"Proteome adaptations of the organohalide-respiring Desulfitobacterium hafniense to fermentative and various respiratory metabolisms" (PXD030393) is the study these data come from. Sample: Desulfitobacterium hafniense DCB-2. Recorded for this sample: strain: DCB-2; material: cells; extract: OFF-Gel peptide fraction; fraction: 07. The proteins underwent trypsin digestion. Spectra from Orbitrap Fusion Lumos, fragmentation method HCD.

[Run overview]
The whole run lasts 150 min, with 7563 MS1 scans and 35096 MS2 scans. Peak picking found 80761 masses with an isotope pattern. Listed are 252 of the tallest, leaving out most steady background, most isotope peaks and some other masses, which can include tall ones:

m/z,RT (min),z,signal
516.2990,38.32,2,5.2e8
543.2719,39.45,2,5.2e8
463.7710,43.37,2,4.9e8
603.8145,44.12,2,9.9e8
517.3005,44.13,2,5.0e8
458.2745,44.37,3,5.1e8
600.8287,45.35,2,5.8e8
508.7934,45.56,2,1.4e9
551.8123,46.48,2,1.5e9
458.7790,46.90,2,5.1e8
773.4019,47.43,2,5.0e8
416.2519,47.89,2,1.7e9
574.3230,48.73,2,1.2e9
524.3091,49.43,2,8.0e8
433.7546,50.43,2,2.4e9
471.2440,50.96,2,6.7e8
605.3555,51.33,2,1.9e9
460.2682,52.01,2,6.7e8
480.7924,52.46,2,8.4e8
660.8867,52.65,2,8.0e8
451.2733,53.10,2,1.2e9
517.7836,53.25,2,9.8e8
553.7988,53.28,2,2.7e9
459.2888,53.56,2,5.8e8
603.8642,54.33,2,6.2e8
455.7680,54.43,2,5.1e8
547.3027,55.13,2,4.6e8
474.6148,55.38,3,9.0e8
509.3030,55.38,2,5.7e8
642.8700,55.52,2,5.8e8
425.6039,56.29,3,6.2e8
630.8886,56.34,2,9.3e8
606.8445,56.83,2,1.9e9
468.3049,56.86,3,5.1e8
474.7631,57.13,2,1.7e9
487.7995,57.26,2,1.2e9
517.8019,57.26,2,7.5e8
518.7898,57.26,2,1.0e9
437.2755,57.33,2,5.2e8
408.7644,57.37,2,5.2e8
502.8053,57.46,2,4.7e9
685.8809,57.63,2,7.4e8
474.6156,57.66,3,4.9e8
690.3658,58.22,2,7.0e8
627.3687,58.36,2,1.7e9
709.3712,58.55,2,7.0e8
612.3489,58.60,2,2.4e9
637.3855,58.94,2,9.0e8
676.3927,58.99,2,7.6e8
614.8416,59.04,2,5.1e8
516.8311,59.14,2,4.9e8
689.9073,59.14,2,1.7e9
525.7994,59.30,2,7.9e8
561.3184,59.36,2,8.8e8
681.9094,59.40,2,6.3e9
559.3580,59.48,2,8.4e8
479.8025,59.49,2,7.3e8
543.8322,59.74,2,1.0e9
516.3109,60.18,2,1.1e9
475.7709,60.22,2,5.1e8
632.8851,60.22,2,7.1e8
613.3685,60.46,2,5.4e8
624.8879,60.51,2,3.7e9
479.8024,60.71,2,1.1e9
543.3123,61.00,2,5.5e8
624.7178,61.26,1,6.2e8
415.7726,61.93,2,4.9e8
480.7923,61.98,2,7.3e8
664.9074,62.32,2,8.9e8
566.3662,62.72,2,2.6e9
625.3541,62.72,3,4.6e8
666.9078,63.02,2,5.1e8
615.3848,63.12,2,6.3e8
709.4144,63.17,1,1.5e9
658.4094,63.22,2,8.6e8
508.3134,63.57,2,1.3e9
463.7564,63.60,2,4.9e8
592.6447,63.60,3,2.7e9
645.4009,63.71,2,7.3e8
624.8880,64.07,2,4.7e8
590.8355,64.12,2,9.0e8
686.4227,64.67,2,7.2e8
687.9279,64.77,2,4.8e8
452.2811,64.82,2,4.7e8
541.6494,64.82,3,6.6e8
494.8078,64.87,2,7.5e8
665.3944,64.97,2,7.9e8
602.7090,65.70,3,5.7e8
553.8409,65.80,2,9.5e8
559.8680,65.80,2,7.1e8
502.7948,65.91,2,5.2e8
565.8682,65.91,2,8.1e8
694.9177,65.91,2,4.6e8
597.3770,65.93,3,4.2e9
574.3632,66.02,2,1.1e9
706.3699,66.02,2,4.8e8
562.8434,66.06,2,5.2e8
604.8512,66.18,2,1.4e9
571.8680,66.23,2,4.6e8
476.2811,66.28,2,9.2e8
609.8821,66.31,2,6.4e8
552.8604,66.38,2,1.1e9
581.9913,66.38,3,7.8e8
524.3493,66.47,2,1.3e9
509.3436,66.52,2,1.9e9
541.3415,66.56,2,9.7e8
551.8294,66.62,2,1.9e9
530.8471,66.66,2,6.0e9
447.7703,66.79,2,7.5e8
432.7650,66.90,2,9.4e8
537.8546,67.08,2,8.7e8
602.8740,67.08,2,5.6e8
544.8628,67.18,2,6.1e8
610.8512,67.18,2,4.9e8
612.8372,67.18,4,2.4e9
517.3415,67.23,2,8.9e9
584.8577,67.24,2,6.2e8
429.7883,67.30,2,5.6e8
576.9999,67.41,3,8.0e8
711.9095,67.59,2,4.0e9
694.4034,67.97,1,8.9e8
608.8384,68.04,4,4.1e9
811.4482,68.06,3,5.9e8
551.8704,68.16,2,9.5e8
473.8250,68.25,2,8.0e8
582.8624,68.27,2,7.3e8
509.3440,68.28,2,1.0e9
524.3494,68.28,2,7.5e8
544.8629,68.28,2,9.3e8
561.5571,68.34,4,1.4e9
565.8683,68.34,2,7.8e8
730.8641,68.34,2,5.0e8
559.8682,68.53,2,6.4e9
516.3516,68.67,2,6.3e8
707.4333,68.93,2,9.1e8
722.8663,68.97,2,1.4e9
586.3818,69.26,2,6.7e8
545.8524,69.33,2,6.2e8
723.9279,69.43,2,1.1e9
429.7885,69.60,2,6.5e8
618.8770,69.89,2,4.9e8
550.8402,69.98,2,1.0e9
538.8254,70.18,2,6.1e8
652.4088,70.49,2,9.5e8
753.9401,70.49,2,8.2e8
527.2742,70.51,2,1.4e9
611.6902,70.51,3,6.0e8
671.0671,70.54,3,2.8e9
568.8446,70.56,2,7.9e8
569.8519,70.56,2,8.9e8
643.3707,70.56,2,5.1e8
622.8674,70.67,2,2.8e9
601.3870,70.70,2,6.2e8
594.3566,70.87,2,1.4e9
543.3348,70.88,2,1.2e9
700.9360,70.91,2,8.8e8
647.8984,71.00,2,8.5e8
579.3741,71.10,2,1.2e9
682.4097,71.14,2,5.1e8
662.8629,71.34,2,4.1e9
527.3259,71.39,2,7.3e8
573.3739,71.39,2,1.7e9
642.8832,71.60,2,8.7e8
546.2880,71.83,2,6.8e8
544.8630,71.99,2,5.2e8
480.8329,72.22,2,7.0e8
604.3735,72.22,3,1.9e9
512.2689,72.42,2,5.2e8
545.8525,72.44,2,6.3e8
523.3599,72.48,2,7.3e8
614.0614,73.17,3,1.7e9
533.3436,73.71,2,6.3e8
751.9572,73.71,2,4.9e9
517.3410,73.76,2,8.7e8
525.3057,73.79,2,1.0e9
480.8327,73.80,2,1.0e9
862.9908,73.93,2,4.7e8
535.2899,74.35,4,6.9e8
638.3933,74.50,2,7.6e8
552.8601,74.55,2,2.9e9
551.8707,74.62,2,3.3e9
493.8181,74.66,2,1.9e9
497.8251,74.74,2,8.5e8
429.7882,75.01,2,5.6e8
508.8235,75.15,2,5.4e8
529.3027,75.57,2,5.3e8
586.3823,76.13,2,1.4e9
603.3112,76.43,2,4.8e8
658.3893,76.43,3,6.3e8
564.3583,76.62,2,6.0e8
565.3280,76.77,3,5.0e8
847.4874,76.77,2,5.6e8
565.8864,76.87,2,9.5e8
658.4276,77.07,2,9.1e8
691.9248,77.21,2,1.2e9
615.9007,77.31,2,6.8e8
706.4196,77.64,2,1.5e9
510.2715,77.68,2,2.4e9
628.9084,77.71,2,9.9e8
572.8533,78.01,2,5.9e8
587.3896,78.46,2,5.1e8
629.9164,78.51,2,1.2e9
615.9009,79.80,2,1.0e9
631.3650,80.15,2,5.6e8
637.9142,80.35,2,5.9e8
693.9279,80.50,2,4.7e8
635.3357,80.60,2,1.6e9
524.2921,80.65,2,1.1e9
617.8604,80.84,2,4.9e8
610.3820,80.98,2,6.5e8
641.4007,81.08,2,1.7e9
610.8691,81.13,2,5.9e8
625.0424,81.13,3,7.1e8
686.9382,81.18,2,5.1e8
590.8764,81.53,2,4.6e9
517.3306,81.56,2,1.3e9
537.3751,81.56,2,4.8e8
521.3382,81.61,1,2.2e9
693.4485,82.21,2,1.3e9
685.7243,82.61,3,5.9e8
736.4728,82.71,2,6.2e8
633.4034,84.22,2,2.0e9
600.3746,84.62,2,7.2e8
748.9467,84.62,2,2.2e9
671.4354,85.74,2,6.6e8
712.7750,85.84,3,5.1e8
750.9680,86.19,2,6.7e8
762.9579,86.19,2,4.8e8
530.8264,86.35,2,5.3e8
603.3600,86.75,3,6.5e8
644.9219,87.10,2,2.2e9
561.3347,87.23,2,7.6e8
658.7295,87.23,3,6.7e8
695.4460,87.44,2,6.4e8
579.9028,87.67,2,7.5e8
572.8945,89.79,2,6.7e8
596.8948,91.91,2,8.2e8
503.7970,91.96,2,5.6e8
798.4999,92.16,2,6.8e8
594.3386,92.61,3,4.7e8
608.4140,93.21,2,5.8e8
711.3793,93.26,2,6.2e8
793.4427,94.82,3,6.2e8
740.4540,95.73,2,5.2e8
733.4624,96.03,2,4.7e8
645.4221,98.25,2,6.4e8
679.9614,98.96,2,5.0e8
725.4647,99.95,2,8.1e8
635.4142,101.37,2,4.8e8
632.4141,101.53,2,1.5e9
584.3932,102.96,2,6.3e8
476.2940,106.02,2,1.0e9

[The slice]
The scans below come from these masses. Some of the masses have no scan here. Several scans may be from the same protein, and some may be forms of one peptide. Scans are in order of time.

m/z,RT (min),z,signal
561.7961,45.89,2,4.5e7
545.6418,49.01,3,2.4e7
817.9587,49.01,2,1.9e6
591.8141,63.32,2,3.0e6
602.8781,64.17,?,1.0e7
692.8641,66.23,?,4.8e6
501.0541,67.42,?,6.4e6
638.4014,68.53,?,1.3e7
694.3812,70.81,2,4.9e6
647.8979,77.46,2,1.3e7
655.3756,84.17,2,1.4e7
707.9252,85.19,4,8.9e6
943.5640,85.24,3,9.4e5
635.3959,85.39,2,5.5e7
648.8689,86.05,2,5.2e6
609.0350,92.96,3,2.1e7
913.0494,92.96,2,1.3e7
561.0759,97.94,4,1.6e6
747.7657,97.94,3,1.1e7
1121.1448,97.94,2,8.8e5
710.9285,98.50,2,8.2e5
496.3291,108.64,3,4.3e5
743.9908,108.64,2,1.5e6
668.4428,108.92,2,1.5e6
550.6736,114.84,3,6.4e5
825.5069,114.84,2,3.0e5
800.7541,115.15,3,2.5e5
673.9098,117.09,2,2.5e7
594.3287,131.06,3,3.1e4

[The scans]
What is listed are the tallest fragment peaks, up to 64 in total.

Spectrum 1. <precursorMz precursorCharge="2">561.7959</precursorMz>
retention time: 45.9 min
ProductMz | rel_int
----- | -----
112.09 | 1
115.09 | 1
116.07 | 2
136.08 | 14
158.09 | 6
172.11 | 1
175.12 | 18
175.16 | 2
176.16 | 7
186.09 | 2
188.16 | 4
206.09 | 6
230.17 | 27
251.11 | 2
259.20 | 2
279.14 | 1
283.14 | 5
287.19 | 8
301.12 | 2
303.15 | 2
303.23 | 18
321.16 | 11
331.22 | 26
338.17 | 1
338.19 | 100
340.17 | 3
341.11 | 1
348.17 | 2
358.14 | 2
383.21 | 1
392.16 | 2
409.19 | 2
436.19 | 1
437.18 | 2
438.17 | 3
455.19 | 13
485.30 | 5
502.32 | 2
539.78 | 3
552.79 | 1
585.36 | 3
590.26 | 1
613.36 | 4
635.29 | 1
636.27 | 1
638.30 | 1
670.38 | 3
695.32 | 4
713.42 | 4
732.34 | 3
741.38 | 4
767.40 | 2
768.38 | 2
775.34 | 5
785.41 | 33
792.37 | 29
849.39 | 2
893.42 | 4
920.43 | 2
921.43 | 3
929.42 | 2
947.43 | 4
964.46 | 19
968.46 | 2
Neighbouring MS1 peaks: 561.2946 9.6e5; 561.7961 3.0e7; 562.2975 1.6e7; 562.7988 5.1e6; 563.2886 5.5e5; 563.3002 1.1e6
Possible peptides:
#1 [TMT6plex]-TPGQGDYR - 99%
Protein: 60 kDa chaperonin (Dhaf_0735, B8FW13)
Identified fragments: y1 (175.12), y2 (338.19), y5 (638.30), y6 (695.32), y7 (792.37), b1 (331.22), b3 (485.30), b4 (613.36), b5 (670.38), b6 (785.41), y1-NH3 (158.09), y2-NH3 (321.16), y3-NH3 (436.19), y7-NH3 (775.34), b6-H2O (767.40), b6-NH3 (768.38), a1 (303.23), a4 (585.36), prec-H2O++ (552.79), internal-GQ (186.09), internal-PGQ (283.14), internal-QGD (301.12), internal-PGQG (340.17), internal-GQGD (358.14), internal-PGQGD (455.19), imm(R-NH3) (112.09), imm(Y) (136.08), cleaved tag (230.17)

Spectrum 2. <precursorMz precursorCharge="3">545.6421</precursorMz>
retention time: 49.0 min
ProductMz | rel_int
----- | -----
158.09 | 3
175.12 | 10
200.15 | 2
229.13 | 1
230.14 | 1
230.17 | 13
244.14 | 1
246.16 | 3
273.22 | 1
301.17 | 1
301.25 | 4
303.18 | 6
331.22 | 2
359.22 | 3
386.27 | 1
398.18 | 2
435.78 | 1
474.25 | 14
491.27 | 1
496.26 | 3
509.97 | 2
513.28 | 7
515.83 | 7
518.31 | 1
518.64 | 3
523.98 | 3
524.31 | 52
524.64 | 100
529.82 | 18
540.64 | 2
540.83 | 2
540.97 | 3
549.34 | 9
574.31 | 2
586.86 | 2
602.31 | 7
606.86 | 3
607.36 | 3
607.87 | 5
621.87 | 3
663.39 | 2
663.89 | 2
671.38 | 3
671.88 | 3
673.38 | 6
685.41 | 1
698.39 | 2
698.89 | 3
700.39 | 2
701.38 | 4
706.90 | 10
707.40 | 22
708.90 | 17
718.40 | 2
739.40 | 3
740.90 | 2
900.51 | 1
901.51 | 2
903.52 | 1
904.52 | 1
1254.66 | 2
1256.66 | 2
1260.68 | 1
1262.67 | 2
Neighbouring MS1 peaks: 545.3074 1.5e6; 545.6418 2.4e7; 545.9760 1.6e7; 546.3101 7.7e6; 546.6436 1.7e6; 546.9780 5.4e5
Possible peptides:
#1 [TMT6plex]-EDQVK[TMT6plex]PSM[Oxidation]AR - 99%
Protein: Aspartyl/glutamyl-tRNA(Asn/Gln) amidotransferase subunit C (gatC, B8FP45)
Identified fragments: y1 (175.12), y2 (246.16), b1 (359.22), b2 (474.25), b3 (602.31), b4 (701.38), b5++ (529.82), b7++ (621.87), y1-NH3 (158.09), y2-NH3 (229.13), y5-CH4SO (513.28), a1 (331.22), a3 (574.31), a4 (673.38), prec-CH4SO+++ (524.31), cleaved tag (230.17)

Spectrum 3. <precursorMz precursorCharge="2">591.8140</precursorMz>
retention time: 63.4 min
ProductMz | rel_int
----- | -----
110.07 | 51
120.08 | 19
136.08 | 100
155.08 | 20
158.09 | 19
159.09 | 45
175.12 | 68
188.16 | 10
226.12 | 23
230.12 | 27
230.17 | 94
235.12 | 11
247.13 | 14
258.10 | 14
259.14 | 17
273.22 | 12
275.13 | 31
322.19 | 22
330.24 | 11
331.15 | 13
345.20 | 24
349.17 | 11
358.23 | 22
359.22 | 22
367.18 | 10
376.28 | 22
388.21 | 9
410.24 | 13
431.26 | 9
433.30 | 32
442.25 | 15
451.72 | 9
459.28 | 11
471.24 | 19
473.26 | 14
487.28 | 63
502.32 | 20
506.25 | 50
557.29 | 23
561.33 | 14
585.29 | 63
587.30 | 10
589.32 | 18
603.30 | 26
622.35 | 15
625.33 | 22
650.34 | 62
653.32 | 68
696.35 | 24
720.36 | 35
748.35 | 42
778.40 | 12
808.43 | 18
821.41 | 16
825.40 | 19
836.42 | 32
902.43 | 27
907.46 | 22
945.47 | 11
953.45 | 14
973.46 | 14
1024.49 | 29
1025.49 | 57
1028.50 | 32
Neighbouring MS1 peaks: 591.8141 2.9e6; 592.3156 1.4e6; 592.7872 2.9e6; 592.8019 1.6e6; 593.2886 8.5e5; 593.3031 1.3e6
Possible peptides:
#1 [TMT6plex]-QEYWATR - 99%
Protein: Flagellar hook-associated protein 1 (flgK, B8FTW0)
Identified fragments: y1 (175.12), y5 (696.35), y6 (825.40), b1 (358.23), b2 (487.28), b3 (650.34), b4 (836.42), b5 (907.46), y1-NH3 (158.09), y2-NH3 (259.14), a1 (330.24), a2 (459.28), a3 (622.35), a4 (808.43), imm(Y) (136.08), imm(W) (159.09), cleaved tag (230.17)

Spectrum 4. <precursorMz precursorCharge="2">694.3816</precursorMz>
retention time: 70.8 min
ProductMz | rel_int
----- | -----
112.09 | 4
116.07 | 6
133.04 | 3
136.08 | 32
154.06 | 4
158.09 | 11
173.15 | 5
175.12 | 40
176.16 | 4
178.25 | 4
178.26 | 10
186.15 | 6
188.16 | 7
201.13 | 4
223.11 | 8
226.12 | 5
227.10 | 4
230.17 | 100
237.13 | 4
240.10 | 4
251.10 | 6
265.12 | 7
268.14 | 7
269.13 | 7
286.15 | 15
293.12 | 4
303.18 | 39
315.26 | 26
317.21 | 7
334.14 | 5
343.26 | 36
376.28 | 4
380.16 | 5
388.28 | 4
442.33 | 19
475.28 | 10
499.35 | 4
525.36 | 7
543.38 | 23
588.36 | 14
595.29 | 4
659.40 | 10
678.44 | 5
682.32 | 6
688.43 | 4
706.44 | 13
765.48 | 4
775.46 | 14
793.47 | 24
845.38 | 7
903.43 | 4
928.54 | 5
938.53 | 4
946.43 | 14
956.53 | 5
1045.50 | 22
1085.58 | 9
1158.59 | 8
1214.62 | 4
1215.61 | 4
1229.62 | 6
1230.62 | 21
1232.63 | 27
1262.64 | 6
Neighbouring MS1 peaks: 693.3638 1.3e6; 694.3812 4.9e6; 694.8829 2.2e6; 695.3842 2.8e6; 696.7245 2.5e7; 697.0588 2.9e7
Possible peptides:
#1 [TMT6plex]-IVTYSYEQR - 99%
Protein: NLP/P60 protein (Dhaf_2593, B8FVB1)
Identified fragments: y1 (175.12), y2 (303.18), y4 (595.29), y5 (682.32), y6 (845.38), y7 (946.43), y8 (1045.50), b1 (343.26), b2 (442.33), b3 (543.38), b4 (706.44), b5 (793.47), b6 (956.53), b7 (1085.58), y1-NH3 (158.09), y2-NH3 (286.15), b3-H2O (525.36), b4-H2O (688.43), b5-H2O (775.46), b6-H2O (938.53), a1 (315.26), a4 (678.44), a5 (765.48), a6 (928.54), internal-VT (201.13), internal-YS-CO (223.11), internal-TY-CO (237.13), internal-YS (251.10), internal-TY (265.12), internal-YE (293.12), imm(R-NH3) (112.09), imm(Y) (136.08), cleaved tag (230.17)

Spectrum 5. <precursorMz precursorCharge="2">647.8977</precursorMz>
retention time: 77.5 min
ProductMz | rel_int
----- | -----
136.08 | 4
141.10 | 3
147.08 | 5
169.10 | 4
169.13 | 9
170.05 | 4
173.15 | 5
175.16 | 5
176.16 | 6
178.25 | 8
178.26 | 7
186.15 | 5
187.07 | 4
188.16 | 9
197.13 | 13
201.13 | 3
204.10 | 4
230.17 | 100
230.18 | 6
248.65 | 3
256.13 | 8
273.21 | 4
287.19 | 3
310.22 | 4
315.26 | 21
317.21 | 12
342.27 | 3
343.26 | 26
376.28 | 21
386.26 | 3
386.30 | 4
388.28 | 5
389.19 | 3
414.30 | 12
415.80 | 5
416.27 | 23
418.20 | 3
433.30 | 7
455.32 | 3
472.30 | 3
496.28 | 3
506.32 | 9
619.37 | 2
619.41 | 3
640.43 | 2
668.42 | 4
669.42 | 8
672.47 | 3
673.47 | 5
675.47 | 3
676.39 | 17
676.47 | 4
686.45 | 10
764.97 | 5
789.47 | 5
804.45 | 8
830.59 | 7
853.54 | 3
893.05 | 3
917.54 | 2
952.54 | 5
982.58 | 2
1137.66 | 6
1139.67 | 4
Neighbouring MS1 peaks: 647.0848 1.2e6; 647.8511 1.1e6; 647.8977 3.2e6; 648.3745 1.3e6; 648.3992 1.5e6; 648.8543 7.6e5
Possible peptides:
#1 [TMT6plex]-LYIGNEK[TMT6plex] - 98%
Protein: Flagellar hook-associated protein 1 (flgK, B8FTW0)
Identified fragments: y1 (376.28), y3 (619.37), y4 (676.39), y5 (789.47), y6 (952.54), b1 (343.26), b2 (506.32), b3 (619.41), a1 (315.26), imm(Y) (136.08), cleaved tag (230.17)

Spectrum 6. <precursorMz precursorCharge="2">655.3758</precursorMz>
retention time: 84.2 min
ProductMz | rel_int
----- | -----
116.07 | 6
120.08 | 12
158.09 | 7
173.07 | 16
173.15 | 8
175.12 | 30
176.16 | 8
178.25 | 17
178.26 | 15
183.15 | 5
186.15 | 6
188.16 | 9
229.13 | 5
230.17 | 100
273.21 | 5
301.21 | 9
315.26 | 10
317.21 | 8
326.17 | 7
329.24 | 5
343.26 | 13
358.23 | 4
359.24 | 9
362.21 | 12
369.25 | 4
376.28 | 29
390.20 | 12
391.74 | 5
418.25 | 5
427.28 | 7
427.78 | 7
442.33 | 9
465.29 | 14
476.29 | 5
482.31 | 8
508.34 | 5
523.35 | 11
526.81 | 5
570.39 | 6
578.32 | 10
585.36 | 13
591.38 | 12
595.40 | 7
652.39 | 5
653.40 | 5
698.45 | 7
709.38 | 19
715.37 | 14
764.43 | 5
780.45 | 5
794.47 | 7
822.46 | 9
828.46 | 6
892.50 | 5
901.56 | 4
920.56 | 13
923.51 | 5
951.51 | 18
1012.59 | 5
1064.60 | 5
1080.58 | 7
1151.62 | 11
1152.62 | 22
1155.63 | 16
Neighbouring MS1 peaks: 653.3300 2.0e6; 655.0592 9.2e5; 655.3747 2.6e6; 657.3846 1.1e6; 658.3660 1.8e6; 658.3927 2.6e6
Possible peptides:
#1 [TMT6plex]-STFSGLELAR - 99%
Protein: Flagellar hook-associated protein 1 (flgK, B8FTW0)
Identified fragments: y1 (175.12), y3 (359.24), y8 (892.50), b1 (317.21), b2 (418.25), b5 (709.38), b6 (822.46), b7 (951.51), b8 (1064.60), y1-NH3 (158.09), y2-NH3 (229.13), a6 (794.47), a7 (923.51), imm(F) (120.08), cleaved tag (230.17)

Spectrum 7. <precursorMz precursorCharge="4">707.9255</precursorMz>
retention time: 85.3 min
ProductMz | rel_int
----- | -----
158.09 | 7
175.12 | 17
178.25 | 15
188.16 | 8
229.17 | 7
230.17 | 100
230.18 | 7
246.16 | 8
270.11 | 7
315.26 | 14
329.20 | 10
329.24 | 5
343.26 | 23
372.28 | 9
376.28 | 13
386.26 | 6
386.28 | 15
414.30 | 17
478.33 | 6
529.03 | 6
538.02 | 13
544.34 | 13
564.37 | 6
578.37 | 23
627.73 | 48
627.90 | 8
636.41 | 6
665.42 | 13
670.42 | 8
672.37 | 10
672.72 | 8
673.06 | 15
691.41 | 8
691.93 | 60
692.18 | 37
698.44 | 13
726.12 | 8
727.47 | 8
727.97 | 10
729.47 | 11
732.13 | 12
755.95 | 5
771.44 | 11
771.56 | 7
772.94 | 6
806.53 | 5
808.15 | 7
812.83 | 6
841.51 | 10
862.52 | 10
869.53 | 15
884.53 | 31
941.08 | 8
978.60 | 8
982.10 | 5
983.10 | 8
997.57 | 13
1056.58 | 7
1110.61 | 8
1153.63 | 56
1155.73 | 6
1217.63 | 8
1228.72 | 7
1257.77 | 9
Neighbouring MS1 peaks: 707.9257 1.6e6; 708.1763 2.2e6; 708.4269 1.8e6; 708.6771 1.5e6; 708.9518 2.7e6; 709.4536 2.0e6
Possible peptides:
#1 [TMT6plex]-IAK[TMT6plex]PSAEVK[TMT6plex]PGDIVTLEM[Oxidation]AR - 99%
Protein: RQC P-site tRNA stabilizing factor (rqcP, B8FZC2)
Identified fragments: y1 (175.12), y2 (246.16), y11 (1217.63), b1 (343.26), b2 (414.30), b3 (771.56), b3++ (386.28), b5++ (478.33), b7 (1155.73), b7++ (578.37), b8++ (627.90), b9++ (806.53), b9+++ (538.02), b12++ (941.08), b12+++ (627.73), b13+++ (665.42), b14+++ (698.44), b15+++ (732.13), b17+++ (812.83), y1-NH3 (158.09), y3-CH4SO (329.20), y6-CH4SO (672.37), y7-CH4SO (771.44), y8-CH4SO (884.53), y10-CH4SO (1056.58), y11-CH4SO (1153.63), a1 (315.26), prec-CH4SO++++ (691.93), internal-PGD (270.11), internal-PSAEVK[TMT6plex] (841.51), cleaved tag (230.17), prec-CH4SO++++ iso1 (692.18)

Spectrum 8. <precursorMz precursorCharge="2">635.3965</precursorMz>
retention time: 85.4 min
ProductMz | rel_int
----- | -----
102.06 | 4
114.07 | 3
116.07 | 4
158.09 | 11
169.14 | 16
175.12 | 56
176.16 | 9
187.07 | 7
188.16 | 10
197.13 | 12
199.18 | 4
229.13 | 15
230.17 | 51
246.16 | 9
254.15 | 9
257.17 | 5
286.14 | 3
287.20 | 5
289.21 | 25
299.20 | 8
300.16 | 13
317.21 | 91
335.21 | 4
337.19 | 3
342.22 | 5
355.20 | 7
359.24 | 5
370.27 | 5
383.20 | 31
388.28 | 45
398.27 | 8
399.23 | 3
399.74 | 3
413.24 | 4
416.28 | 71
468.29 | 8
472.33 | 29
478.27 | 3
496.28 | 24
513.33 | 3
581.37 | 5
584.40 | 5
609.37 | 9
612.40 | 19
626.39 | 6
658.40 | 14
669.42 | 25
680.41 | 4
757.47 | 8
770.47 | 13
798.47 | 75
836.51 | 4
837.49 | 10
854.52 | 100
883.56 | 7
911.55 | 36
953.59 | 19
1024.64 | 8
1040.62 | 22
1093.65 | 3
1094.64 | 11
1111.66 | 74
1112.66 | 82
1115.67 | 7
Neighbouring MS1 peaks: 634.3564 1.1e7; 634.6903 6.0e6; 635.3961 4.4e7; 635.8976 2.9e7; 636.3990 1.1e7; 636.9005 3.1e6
Possible peptides:
#1 [TMT6plex]-SVPVGELIAR - 99%
Protein: 60 kDa chaperonin (Dhaf_0735, B8FW13)
Identified fragments: y1 (175.12), y2 (246.16), y3 (359.24), y4 (472.33), y6 (658.40), y7 (757.47), y8 (854.52), y9 (953.59), b1 (317.21), b2 (416.28), b3 (513.33), b4 (612.40), b5 (669.42), b6 (798.47), b7 (911.55), b8 (1024.64), y1-NH3 (158.09), y2-NH3 (229.13), y3-NH3 (342.22), y8-H2O (836.51), y8-NH3 (837.49), b2-H2O (398.27), a1 (289.21), a2 (388.28), a4 (584.40), a6 (770.47), a7 (883.56), prec-H2O++ (626.39), internal-VP-CO (169.14), internal-GE (187.07), internal-VP (197.13), internal-PVG (254.15), internal-VGE (286.14), internal-GEL (300.16), internal-PVGE (383.20), internal-VGEL (399.23), internal-GELI (413.24), internal-PVGEL (496.28), internal-PVGELI (609.37), imm(E) (102.06), cleaved tag (230.17)

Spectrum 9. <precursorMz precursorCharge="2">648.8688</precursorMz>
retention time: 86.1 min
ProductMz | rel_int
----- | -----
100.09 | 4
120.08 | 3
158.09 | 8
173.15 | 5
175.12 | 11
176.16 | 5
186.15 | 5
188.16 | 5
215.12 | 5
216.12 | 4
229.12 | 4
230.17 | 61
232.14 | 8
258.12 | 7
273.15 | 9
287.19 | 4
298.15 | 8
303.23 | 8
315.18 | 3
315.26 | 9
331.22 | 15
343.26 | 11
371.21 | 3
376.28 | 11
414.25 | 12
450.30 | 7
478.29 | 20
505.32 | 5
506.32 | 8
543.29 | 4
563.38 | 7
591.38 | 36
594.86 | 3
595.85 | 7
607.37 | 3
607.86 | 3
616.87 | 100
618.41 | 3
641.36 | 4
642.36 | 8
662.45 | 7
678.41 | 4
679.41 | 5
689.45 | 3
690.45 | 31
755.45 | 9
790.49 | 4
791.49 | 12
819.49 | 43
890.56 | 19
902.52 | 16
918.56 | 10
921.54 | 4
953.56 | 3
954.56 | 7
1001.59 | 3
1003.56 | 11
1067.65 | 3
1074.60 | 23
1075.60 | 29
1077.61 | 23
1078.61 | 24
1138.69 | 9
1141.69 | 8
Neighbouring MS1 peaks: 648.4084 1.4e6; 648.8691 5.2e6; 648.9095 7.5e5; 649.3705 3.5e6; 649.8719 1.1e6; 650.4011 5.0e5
Possible peptides:
#1 [TMT6plex]-TFLVEVM[Oxidation]GR - 99%
Protein: ATP-dependent 6-phosphofructokinase (pfkA, B8FYU5)
Identified fragments: y1 (175.12), y2 (232.14), b1 (331.22), b2 (478.29), b3 (591.38), b4 (690.45), b5 (819.49), b6 (918.56), y1-NH3 (158.09), y2-NH3 (215.12), y3-CH4SO (315.18), y4-CH4SO (414.25), y5-CH4SO (543.29), y6-CH4SO (642.36), y7-CH4SO (755.45), y8-CH4SO (902.52), b7-CH4SO (1001.59), a1 (303.23), a2 (450.30), a3 (563.38), a4 (662.45), a5 (791.49), a6 (890.56), prec-CH4SO++ (616.87), imm(F) (120.08), cleaved tag (230.17)

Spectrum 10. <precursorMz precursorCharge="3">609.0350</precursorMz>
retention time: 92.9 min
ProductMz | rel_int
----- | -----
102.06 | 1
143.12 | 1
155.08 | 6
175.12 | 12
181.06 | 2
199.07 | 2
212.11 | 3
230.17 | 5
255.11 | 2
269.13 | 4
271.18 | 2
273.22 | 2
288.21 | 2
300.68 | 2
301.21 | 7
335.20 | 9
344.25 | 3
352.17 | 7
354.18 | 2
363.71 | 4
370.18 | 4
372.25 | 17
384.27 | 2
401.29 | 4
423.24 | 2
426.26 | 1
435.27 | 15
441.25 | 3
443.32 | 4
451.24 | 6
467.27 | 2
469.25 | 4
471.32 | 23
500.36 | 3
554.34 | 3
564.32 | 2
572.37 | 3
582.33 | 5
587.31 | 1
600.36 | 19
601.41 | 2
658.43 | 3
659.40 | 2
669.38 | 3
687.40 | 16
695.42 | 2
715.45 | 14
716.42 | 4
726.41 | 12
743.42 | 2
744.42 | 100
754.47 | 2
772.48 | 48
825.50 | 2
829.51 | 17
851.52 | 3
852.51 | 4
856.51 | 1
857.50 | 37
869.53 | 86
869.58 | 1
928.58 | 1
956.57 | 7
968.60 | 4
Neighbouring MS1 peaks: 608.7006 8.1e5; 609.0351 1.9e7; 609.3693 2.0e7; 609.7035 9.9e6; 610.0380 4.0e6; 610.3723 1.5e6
Possible peptides:
#1 [TMT6plex]-AAVESGIVPGGGTVLIR - 99%
Protein: 60 kDa chaperonin (Dhaf_0735, B8FW13)
Identified fragments: y1 (175.12), y2 (288.21), y3 (401.29), y4 (500.36), y5 (601.41), y6 (658.43), y7 (715.45), y8 (772.48), y9 (869.53), y9++ (435.27), y10 (968.60), b1 (301.21), b2 (372.25), b3 (471.32), b4 (600.36), b5 (687.40), b6 (744.42), b7 (857.50), b8 (956.57), y2-NH3 (271.18), y3-NH3 (384.27), y8-H2O (754.47), y9-H2O (851.52), y9-NH3 (852.51), y9-H2O++ (426.26), b5-H2O (669.38), b6-H2O (726.41), a1 (273.22), a2 (344.25), a3 (443.32), a4 (572.37), a5 (659.40), a6 (716.42), a7 (829.51), a8 (928.58), internal-PG (155.08), internal-PGG (212.11), internal-PGGG (269.13), internal-PGGGT (370.18), internal-PGGGTV (469.25), imm(E) (102.06), cleaved tag (230.17)

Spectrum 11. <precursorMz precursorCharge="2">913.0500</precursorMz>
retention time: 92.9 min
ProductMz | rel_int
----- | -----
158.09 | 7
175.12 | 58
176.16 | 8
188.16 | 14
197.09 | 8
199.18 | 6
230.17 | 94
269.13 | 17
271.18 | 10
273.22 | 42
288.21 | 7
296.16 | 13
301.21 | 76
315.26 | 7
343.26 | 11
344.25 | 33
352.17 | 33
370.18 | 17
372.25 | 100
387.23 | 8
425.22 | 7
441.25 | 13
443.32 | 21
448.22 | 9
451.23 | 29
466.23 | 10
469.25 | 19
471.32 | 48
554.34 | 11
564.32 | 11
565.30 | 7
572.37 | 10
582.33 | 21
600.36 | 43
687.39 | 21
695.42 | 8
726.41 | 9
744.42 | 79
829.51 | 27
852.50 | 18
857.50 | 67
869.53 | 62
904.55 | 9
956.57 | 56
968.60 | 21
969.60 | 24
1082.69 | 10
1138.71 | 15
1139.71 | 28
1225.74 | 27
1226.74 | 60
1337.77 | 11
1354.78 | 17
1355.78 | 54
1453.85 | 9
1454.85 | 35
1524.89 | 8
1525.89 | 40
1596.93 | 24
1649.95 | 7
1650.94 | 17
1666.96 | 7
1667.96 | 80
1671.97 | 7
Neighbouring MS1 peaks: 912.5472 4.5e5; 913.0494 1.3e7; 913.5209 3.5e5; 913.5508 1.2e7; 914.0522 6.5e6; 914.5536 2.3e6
Same neutral mass as scan 10, at another charge and at about the same time. The peaks in common include scan 10's b5, b6, b7, b8, y1, y2, y9 and y10.
Possible peptides:
#1 [TMT6plex]-AAVESGIVPGGGTVLIR - 99%
Protein: 60 kDa chaperonin (Dhaf_0735, B8FW13)
Identified fragments: y1 (175.12), y2 (288.21), y9 (869.53), y10 (968.60), y12 (1138.71), y13 (1225.74), y14 (1354.78), y15 (1453.85), y16 (1524.89), b1 (301.21), b2 (372.25), b3 (471.32), b4 (600.36), b5 (687.39), b6 (744.42), b7 (857.50), b8 (956.57), y1-NH3 (158.09), y2-NH3 (271.18), y9-NH3 (852.50), b6-H2O (726.41), a1 (273.22), a2 (344.25), a3 (443.32), a4 (572.37), a7 (829.51), internal-PGGG (269.13), internal-PGGGT (370.18), internal-PGGGTV (469.25), cleaved tag (230.17), y10 iso1 (969.60)

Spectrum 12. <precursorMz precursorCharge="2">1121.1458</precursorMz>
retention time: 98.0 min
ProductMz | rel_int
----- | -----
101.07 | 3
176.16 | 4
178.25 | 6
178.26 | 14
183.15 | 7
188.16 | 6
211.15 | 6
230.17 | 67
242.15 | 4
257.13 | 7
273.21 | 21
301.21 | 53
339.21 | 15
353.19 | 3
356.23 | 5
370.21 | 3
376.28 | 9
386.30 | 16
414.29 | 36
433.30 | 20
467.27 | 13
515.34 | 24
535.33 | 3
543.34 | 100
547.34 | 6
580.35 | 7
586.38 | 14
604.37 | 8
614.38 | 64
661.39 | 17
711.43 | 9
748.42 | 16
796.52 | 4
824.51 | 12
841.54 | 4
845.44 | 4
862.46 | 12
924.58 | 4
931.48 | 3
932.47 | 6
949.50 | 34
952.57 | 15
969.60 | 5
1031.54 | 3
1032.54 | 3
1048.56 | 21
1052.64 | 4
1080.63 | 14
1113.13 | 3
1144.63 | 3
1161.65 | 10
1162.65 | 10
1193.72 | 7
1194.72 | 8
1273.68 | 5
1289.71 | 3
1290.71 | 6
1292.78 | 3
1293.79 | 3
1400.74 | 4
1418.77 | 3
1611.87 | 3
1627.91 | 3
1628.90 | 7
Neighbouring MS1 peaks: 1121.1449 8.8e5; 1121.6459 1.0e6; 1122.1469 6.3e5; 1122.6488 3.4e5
Possible peptides:
#1 [TMT6plex]-ALEAPLQQIVSNSGGNGK[TMT6plex] - 99%
Protein: 60 kDa chaperonin (Dhaf_0735, B8FW13)
Identified fragments: y1 (376.28), y2 (433.30), y3 (547.34), y4 (604.37), y5 (661.39), y6 (748.42), y7 (862.46), y8 (949.50), y9 (1048.56), y10 (1161.65), y11 (1289.71), y14 (1627.91), b1 (301.21), b2 (414.29), b3 (543.34), b4 (614.38), b5 (711.43), b6 (824.51), b7 (952.57), b8 (1080.63), b9 (1193.72), b10 (1292.78), y7-NH3 (845.44), y8-H2O (931.48), y8-NH3 (932.47), y9-NH3 (1031.54), y10-NH3 (1144.63), y12-NH3 (1400.74), a1 (273.21), a2 (386.30), a3 (515.34), a4 (586.38), a6 (796.52), a7 (924.58), a8 (1052.64), internal-PL-CO (183.15), internal-PL (211.15), internal-LQ (242.15), internal-QQ (257.13), internal-PLQ (339.21), internal-LQQ (370.21), internal-PLQQ (467.27), internal-PLQQI (580.35), imm(Q) (101.07), cleaved tag (230.17), y9-NH3 iso1 (1032.54), y10 iso1 (1162.65), b9 iso1 (1194.72), b10 iso1 (1293.79)

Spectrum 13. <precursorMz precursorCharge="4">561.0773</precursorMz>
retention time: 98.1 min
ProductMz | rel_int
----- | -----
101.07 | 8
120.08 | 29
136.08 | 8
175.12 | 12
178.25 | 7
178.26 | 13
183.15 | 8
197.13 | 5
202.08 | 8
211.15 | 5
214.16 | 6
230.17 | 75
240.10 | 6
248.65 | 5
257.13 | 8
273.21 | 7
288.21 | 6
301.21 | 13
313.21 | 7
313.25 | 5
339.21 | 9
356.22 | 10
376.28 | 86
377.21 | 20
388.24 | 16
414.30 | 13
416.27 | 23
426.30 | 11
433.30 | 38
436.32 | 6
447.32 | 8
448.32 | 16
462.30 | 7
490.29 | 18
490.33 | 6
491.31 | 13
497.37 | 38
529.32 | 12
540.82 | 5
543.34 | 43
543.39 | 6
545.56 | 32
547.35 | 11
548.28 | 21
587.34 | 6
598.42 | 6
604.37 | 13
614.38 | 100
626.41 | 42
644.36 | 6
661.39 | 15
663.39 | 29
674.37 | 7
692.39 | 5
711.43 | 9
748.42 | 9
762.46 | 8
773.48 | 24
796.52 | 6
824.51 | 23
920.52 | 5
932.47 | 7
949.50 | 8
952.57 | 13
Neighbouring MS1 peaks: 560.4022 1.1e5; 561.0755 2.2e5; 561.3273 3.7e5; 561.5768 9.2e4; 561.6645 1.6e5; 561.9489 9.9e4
Same neutral mass as scan 12, at another charge and at about the same time. Recurring here: scan 12's b7, y1, y2, y3, y4, y5, y6 and y8.
Possible peptides:
#1 [TMT6plex]-ALEAPLQQIVSNSGGNGK[TMT6plex] - 99%
Protein: 60 kDa chaperonin (Dhaf_0735, B8FW13)
Identified fragments: y1 (376.28), y2 (433.30), y3 (547.35), y4 (604.37), y5 (661.39), y6 (748.42), y8 (949.50), b1 (301.21), b2 (414.30), b3 (543.34), b4 (614.38), b5 (711.43), b6 (824.51), b7 (952.57), y2-NH3 (416.27), y4-NH3 (587.34), y5-NH3 (644.36), y8-NH3 (932.47), a1 (273.21), a6 (796.52), internal-PL-CO (183.15), internal-SN (202.08), internal-PL (211.15), internal-QQ (257.13), internal-PLQ (339.21), imm(Q) (101.07), cleaved tag (230.17)
Likely interfering peptide: [TMT6plex]-SVPLFM[Oxidation]VTADK[TMT6plex]/3 at m/z 561.33, with y2 (491.31), b4 (626.41), y4 (663.39), y5 (762.46), b5 (773.48), b6 (920.52)

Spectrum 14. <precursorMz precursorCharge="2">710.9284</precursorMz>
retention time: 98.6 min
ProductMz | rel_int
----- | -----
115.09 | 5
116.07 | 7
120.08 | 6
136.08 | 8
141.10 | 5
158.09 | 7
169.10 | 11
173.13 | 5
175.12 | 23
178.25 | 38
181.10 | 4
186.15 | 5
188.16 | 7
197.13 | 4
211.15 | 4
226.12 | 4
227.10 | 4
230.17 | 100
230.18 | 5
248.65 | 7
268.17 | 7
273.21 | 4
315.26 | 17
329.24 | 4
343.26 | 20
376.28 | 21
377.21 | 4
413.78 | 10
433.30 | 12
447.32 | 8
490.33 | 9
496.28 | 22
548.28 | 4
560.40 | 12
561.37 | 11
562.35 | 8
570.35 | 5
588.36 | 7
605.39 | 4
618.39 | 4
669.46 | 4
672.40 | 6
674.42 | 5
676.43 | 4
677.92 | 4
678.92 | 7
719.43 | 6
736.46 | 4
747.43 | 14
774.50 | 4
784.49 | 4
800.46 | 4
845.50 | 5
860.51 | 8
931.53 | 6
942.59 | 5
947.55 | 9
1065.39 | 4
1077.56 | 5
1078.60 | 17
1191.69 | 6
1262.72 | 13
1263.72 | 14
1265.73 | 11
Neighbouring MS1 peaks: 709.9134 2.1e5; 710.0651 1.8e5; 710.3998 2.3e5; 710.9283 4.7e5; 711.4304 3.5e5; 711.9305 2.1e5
Possible peptides:
#1 [TMT6plex]-IFAGELSVTVR - 99%
Protein: ATP synthase subunit delta (atpH, B8FZ37)
Identified fragments: y1 (175.12), y6 (674.42), y9 (931.53), y10 (1078.60), b1 (343.26), b2 (490.33), b3 (561.37), b4 (618.39), b5 (747.43), b6 (860.51), b7 (947.55), y1-NH3 (158.09), a1 (315.26), a5 (719.43), imm(F) (120.08), cleaved tag (230.17)

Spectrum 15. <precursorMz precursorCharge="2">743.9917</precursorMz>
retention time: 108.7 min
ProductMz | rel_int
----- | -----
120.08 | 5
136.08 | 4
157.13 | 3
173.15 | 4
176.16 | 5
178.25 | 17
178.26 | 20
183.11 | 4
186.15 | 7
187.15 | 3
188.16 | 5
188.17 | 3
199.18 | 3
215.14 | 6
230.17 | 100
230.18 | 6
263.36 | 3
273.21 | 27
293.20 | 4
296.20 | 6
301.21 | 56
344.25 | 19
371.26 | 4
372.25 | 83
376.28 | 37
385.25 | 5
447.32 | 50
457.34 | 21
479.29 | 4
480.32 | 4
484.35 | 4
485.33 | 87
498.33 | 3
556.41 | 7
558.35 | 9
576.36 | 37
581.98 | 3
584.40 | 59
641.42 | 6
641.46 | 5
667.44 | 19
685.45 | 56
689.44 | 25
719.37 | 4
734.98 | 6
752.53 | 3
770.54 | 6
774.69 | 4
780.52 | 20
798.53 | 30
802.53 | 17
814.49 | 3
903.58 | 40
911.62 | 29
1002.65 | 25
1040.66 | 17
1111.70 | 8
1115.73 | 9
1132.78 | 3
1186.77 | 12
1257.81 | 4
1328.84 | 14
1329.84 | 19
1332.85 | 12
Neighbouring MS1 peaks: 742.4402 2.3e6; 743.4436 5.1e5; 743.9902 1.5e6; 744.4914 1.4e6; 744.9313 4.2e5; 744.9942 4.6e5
Possible peptides:
#1 [TMT6plex]-AALVTLIEAK[TMT6plex] - 99%
Protein: Transcriptional regulator, TetR family (Dhaf_2118, B8FS16)
Identified fragments: y1 (376.28), y2 (447.32), y3 (576.36), y4 (689.44), y5 (802.53), y6 (903.58), y7 (1002.65), y8 (1115.73), y9 (1186.77), b1 (301.21), b2 (372.25), b3 (485.33), b4 (584.40), b5 (685.45), b6 (798.53), b7 (911.62), b8 (1040.66), b9 (1111.70), y3-H2O (558.35), b5-H2O (667.44), b6-H2O (780.52), a1 (273.21), a2 (344.25), a3 (457.34), a4 (556.41), a6 (770.54), prec-H2O++ (734.98), internal-TL-CO (187.15), internal-TL (215.14), internal-ALVT (385.25), cleaved tag (230.17)

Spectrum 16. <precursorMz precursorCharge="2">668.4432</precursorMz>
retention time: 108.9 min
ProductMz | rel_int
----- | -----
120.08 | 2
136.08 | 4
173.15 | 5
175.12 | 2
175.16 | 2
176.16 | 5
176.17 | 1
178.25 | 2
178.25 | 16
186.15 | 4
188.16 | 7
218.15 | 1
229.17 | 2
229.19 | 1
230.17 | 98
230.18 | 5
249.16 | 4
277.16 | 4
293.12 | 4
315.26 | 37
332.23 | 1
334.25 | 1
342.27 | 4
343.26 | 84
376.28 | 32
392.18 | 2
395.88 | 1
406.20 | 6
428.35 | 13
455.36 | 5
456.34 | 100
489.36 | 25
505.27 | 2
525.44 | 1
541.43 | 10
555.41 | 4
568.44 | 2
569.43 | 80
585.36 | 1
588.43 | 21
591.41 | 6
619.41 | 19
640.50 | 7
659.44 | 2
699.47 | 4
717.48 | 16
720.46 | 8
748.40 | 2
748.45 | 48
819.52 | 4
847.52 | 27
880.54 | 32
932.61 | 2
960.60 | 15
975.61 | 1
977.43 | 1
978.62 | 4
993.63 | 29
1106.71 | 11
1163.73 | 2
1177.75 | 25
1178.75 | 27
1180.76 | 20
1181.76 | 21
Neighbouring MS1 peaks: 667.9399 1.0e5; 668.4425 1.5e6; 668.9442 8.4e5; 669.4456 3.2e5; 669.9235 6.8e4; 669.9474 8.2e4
Possible peptides:
#1 [TMT6plex]-LLYEVLK[TMT6plex] - 99%
Protein: RQC P-site tRNA stabilizing factor (rqcP, B8FZC2)
Identified fragments: y1 (376.28), y2 (489.36), y3 (588.43), y4 (717.48), y5 (880.54), y6 (993.63), b1 (343.26), b2 (456.34), b3 (619.41), b4 (748.45), b5 (847.52), b6 (960.60), y4-H2O (699.47), y6-H2O (975.61), a1 (315.26), a2 (428.35), a3 (591.41), a4 (720.46), a5 (819.52), a6 (932.61), prec-H2O++ (659.44), internal-LY-CO (249.16), internal-LY (277.16), internal-YE (293.12), internal-YEV (392.18), internal-LYE (406.20), internal-LYEV (505.27), imm(Y) (136.08), cleaved tag (230.17)

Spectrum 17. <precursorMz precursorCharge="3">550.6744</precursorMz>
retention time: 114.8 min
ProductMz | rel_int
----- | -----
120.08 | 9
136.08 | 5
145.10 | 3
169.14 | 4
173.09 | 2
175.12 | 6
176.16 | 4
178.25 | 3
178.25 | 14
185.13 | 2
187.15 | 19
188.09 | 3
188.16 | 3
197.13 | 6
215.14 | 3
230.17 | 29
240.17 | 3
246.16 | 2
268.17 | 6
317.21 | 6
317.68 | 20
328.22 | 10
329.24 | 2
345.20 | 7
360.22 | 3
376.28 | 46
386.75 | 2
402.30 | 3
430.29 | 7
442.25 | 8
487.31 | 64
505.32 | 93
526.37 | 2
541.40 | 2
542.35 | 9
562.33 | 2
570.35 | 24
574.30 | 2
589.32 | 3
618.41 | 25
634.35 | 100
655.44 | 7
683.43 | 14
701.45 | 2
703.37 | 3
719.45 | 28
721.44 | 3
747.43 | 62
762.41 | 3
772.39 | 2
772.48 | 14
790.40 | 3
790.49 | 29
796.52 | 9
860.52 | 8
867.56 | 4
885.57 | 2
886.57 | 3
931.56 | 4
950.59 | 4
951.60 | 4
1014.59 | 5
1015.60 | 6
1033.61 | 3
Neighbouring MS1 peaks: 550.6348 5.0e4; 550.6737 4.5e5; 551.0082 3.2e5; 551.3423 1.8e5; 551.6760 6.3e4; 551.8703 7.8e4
Possible peptides:
#1 [TMT6plex]-SLGM[Oxidation]ILATIEK[TMT6plex] - 99%
Protein: 60 kDa chaperonin (Dhaf_0735, B8FW13)
Identified fragments: y1 (376.28), y2 (505.32), y3 (618.41), y4 (719.45), y5 (790.49), b1 (317.21), b2 (430.29), b3 (487.31), b4 (634.35), b5 (747.43), b6 (860.52), b7 (931.56), y4-H2O (701.45), y5-H2O (772.48), y5-H2O++ (386.75), y6-H2O (885.57), b4-CH4SO (570.35), b5-CH4SO (683.43), b6-CH4SO (796.52), b7-CH4SO (867.56), b8-H2O (1014.59), a2 (402.30), internal-AT-CO (145.10), internal-AT (173.09), internal-LA (185.13), internal-TI-CO (187.15), internal-TI-H2O (197.13), internal-TI (215.14), cleaved tag (230.17), b8-H2O iso1 (1015.60)

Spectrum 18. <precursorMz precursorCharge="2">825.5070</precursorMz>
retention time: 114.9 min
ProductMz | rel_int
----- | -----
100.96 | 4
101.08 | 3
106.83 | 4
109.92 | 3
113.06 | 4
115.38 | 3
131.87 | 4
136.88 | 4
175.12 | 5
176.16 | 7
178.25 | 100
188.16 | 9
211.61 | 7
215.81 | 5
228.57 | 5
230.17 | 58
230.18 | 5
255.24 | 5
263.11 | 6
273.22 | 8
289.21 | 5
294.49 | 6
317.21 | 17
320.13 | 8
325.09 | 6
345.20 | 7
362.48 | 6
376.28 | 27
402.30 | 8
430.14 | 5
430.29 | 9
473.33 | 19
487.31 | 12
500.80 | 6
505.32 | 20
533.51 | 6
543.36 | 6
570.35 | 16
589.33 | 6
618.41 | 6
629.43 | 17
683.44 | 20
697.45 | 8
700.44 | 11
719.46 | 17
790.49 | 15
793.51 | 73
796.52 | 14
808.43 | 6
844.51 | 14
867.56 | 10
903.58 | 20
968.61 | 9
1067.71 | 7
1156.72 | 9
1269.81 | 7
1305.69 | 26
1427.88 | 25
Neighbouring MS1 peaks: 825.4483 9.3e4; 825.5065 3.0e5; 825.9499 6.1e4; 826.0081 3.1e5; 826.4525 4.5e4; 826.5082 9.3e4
The same neutral mass as scan 17, in a different charge state and at about the same time. Recurring here: scan 17's b1, b2, b3, y1, y2, y3, y4 and y5.
Possible peptides:
#1 [TMT6plex]-SLGM[Oxidation]ILATIEK[TMT6plex] - 99%
Protein: 60 kDa chaperonin (Dhaf_0735, B8FW13)
Identified fragments: y1 (376.28), y2 (505.32), y3 (618.41), y4 (719.46), y5 (790.49), y6 (903.58), b1 (317.21), b2 (430.29), b3 (487.31), y9-CH4SO (1156.72), y10-CH4SO (1269.81), b4-CH4SO (570.35), b5-CH4SO (683.44), b6-CH4SO (796.52), b7-CH4SO (867.56), b8-CH4SO (968.61), a1 (289.21), a2 (402.30), prec-CH4SO++ (793.51), cleaved tag (230.17)

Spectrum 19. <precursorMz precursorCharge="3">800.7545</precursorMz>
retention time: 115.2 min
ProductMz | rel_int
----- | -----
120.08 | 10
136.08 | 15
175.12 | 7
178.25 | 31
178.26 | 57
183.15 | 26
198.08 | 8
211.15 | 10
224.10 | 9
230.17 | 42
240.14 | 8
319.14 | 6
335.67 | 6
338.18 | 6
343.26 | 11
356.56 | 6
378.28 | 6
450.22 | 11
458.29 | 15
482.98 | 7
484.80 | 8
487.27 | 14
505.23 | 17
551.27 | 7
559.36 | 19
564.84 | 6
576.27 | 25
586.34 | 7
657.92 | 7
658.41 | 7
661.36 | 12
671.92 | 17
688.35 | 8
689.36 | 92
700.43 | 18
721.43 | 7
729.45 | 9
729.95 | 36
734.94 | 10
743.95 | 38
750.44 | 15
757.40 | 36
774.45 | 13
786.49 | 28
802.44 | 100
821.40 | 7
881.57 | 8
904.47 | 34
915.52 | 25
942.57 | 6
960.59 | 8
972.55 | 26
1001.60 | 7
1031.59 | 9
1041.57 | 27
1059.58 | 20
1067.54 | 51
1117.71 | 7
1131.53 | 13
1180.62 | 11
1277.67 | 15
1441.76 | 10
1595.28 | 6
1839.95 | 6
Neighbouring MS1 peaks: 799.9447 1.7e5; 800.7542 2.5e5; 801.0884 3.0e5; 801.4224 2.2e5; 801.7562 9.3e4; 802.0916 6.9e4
Possible peptides:
#1 [TMT6plex]-C[Carbamidomethyl]DALLLGSPIYFGNVTGAM[Oxidation]R - 99%
Protein: NADPH-dependent FMN reductase (Dhaf_1125, B8FZW1)
Identified fragments: y1 (175.12), y4 (450.22), y5 (551.27), y8 (821.40), y10 (1131.53), b2 (505.23), b3 (576.27), b4 (689.36), b5 (802.44), b6 (915.52), b7 (972.55), b8 (1059.58), y5-CH4SO (487.27), y6-CH4SO (586.34), y8-CH4SO (757.40), y9-CH4SO (904.47), y10-CH4SO (1067.54), y11-CH4SO (1180.62), y12-CH4SO (1277.67), b8-H2O (1041.57), a4 (661.36), a5 (774.45), a8 (1031.59), internal-FGN (319.14), imm(F) (120.08), imm(Y) (136.08), cleaved tag (230.17)

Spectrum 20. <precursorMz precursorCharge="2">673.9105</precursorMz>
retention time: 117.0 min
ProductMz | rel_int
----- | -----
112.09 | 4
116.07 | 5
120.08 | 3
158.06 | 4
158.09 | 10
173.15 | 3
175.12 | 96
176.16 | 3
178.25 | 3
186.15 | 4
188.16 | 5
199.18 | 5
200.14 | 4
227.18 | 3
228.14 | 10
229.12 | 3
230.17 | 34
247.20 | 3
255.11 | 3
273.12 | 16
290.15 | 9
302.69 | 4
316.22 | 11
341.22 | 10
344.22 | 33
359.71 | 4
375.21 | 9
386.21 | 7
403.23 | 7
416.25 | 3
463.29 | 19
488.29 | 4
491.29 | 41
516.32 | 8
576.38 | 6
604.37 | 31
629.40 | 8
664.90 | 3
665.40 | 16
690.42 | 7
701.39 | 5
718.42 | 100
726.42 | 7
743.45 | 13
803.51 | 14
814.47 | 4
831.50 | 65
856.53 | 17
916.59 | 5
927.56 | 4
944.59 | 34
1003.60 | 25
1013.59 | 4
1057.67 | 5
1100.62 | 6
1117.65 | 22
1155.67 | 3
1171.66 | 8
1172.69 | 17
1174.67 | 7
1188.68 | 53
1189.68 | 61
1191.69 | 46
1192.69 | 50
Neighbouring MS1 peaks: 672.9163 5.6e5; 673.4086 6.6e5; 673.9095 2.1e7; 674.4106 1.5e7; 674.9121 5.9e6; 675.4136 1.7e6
Possible peptides:
#1 [TMT6plex]-NFLNLLIDR - 99%
Protein: ATP synthase subunit delta (atpH, B8FZ37)
Identified fragments: y1 (175.12), y2 (290.15), y3 (403.23), y4 (516.32), y5 (629.40), y6 (743.45), y7 (856.53), y8 (1003.60), b1 (344.22), b2 (491.29), b3 (604.37), b4 (718.42), b5 (831.50), b6 (944.59), b7 (1057.67), b8 (1172.69), y1-NH3 (158.09), y2-NH3 (273.12), y3-NH3 (386.21), y6-NH3 (726.42), b4-NH3 (701.39), b5-NH3 (814.47), b6-NH3 (927.56), b8-NH3 (1155.67), a1 (316.22), a2 (463.29), a3 (576.38), a4 (690.42), a5 (803.51), a6 (916.59), prec-H2O++ (664.90), prec-NH3++ (665.40), internal-LL-CO (199.18), internal-LN-CO (200.14), internal-LL (227.18), internal-LN (228.14), internal-ID (229.12), internal-LNL (341.22), internal-FLN (375.21), internal-FLNL (488.29), imm(R-NH3) (112.09), imm(F) (120.08), cleaved tag (230.17)

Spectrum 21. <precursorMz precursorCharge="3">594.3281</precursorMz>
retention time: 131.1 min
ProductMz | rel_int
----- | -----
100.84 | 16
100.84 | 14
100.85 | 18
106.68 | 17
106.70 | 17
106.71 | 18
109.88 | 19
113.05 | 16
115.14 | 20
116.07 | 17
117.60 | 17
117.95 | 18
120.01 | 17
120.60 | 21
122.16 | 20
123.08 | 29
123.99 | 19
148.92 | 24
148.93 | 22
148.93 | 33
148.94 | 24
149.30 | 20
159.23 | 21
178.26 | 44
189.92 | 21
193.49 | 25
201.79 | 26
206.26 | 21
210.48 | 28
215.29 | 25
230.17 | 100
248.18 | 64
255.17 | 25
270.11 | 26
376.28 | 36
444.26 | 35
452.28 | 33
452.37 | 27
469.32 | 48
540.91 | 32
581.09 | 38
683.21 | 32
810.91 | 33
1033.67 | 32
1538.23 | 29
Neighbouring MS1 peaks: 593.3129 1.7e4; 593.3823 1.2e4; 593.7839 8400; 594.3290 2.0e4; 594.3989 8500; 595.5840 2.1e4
Possible peptides: none found

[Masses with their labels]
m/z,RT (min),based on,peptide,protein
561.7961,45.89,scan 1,[TMT6plex]-TPGQGDYR,60 kDa chaperonin (B8FW13)
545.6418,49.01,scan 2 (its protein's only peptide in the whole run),[TMT6plex]-EDQVK[TMT6plex]PSM[Oxidation]AR,gatC (rests on one peptide)
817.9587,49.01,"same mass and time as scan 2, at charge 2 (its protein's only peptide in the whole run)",[TMT6plex]-EDQVK[TMT6plex]PSM[Oxidation]AR,gatC (rests on one peptide)
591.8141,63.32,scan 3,[TMT6plex]-QEYWATR,flgK
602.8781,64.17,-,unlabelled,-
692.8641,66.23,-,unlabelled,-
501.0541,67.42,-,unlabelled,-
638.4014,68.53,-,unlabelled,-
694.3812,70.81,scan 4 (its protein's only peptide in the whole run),[TMT6plex]-IVTYSYEQR,NLP/P60 protein (B8FVB1) (rests on one peptide)
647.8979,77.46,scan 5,[TMT6plex]-LYIGNEK[TMT6plex],flgK
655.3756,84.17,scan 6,[TMT6plex]-STFSGLELAR,flgK
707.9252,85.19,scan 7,[TMT6plex]-IAK[TMT6plex]PSAEVK[TMT6plex]PGDIVTLEM[Oxidation]AR,rqcP
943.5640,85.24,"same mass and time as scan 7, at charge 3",[TMT6plex]-IAK[TMT6plex]PSAEVK[TMT6plex]PGDIVTLEM[Oxidation]AR,rqcP
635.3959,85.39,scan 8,[TMT6plex]-SVPVGELIAR,60 kDa chaperonin (B8FW13)
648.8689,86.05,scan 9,[TMT6plex]-TFLVEVM[Oxidation]GR,pfkA
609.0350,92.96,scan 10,[TMT6plex]-AAVESGIVPGGGTVLIR,60 kDa chaperonin (B8FW13)
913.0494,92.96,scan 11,[TMT6plex]-AAVESGIVPGGGTVLIR,60 kDa chaperonin (B8FW13)
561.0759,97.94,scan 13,[TMT6plex]-ALEAPLQQIVSNSGGNGK[TMT6plex],60 kDa chaperonin (B8FW13)
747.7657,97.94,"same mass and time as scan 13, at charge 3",[TMT6plex]-ALEAPLQQIVSNSGGNGK[TMT6plex],60 kDa chaperonin (B8FW13)
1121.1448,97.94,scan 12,[TMT6plex]-ALEAPLQQIVSNSGGNGK[TMT6plex],60 kDa chaperonin (B8FW13)
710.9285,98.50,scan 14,[TMT6plex]-IFAGELSVTVR,atpH
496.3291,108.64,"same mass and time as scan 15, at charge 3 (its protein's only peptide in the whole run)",[TMT6plex]-AALVTLIEAK[TMT6plex],"Transcriptional regulator, TetR family (B8FS16) (rests on one peptide)"
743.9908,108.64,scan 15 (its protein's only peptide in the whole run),[TMT6plex]-AALVTLIEAK[TMT6plex],"Transcriptional regulator, TetR family (B8FS16) (rests on one peptide)"
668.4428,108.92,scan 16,[TMT6plex]-LLYEVLK[TMT6plex],rqcP
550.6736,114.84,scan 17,[TMT6plex]-SLGM[Oxidation]ILATIEK[TMT6plex],60 kDa chaperonin (B8FW13)
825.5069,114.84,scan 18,[TMT6plex]-SLGM[Oxidation]ILATIEK[TMT6plex],60 kDa chaperonin (B8FW13)
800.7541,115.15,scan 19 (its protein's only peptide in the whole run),[TMT6plex]-C[Carbamidomethyl]DALLLGSPIYFGNVTGAM[Oxidation]R,NADPH-dependent FMN reductase (B8FZW1) (rests on one peptide)
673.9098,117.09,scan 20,[TMT6plex]-NFLNLLIDR,atpH
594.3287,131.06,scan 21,unlabelled,-

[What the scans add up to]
- Scans 1, 8, 10, 11, 12, 13, 17 and 18: 5 peptides of 60 kDa chaperonin (Dhaf_0735, B8FW13). These scans cover residues 145-154, 268-275, 294-304, 395-411 and 436-453 of its 515 residues.
- Scans 3, 5 and 6: 3 peptides of Flagellar hook-associated protein 1 (flgK, B8FTW0). These scans cover residues 3-12, 89-95 and 241-247 of its 583 residues.
- Scans 7 and 16: 2 peptides of RQC P-site tRNA stabilizing factor (rqcP, B8FZC2). These scans cover residues 34-53 and 74-80 of its 90 residues.
- Scans 14 and 20: 2 peptides of ATP synthase subunit delta (atpH, B8FZ37). These scans cover residues 64-83 of its 178 residues.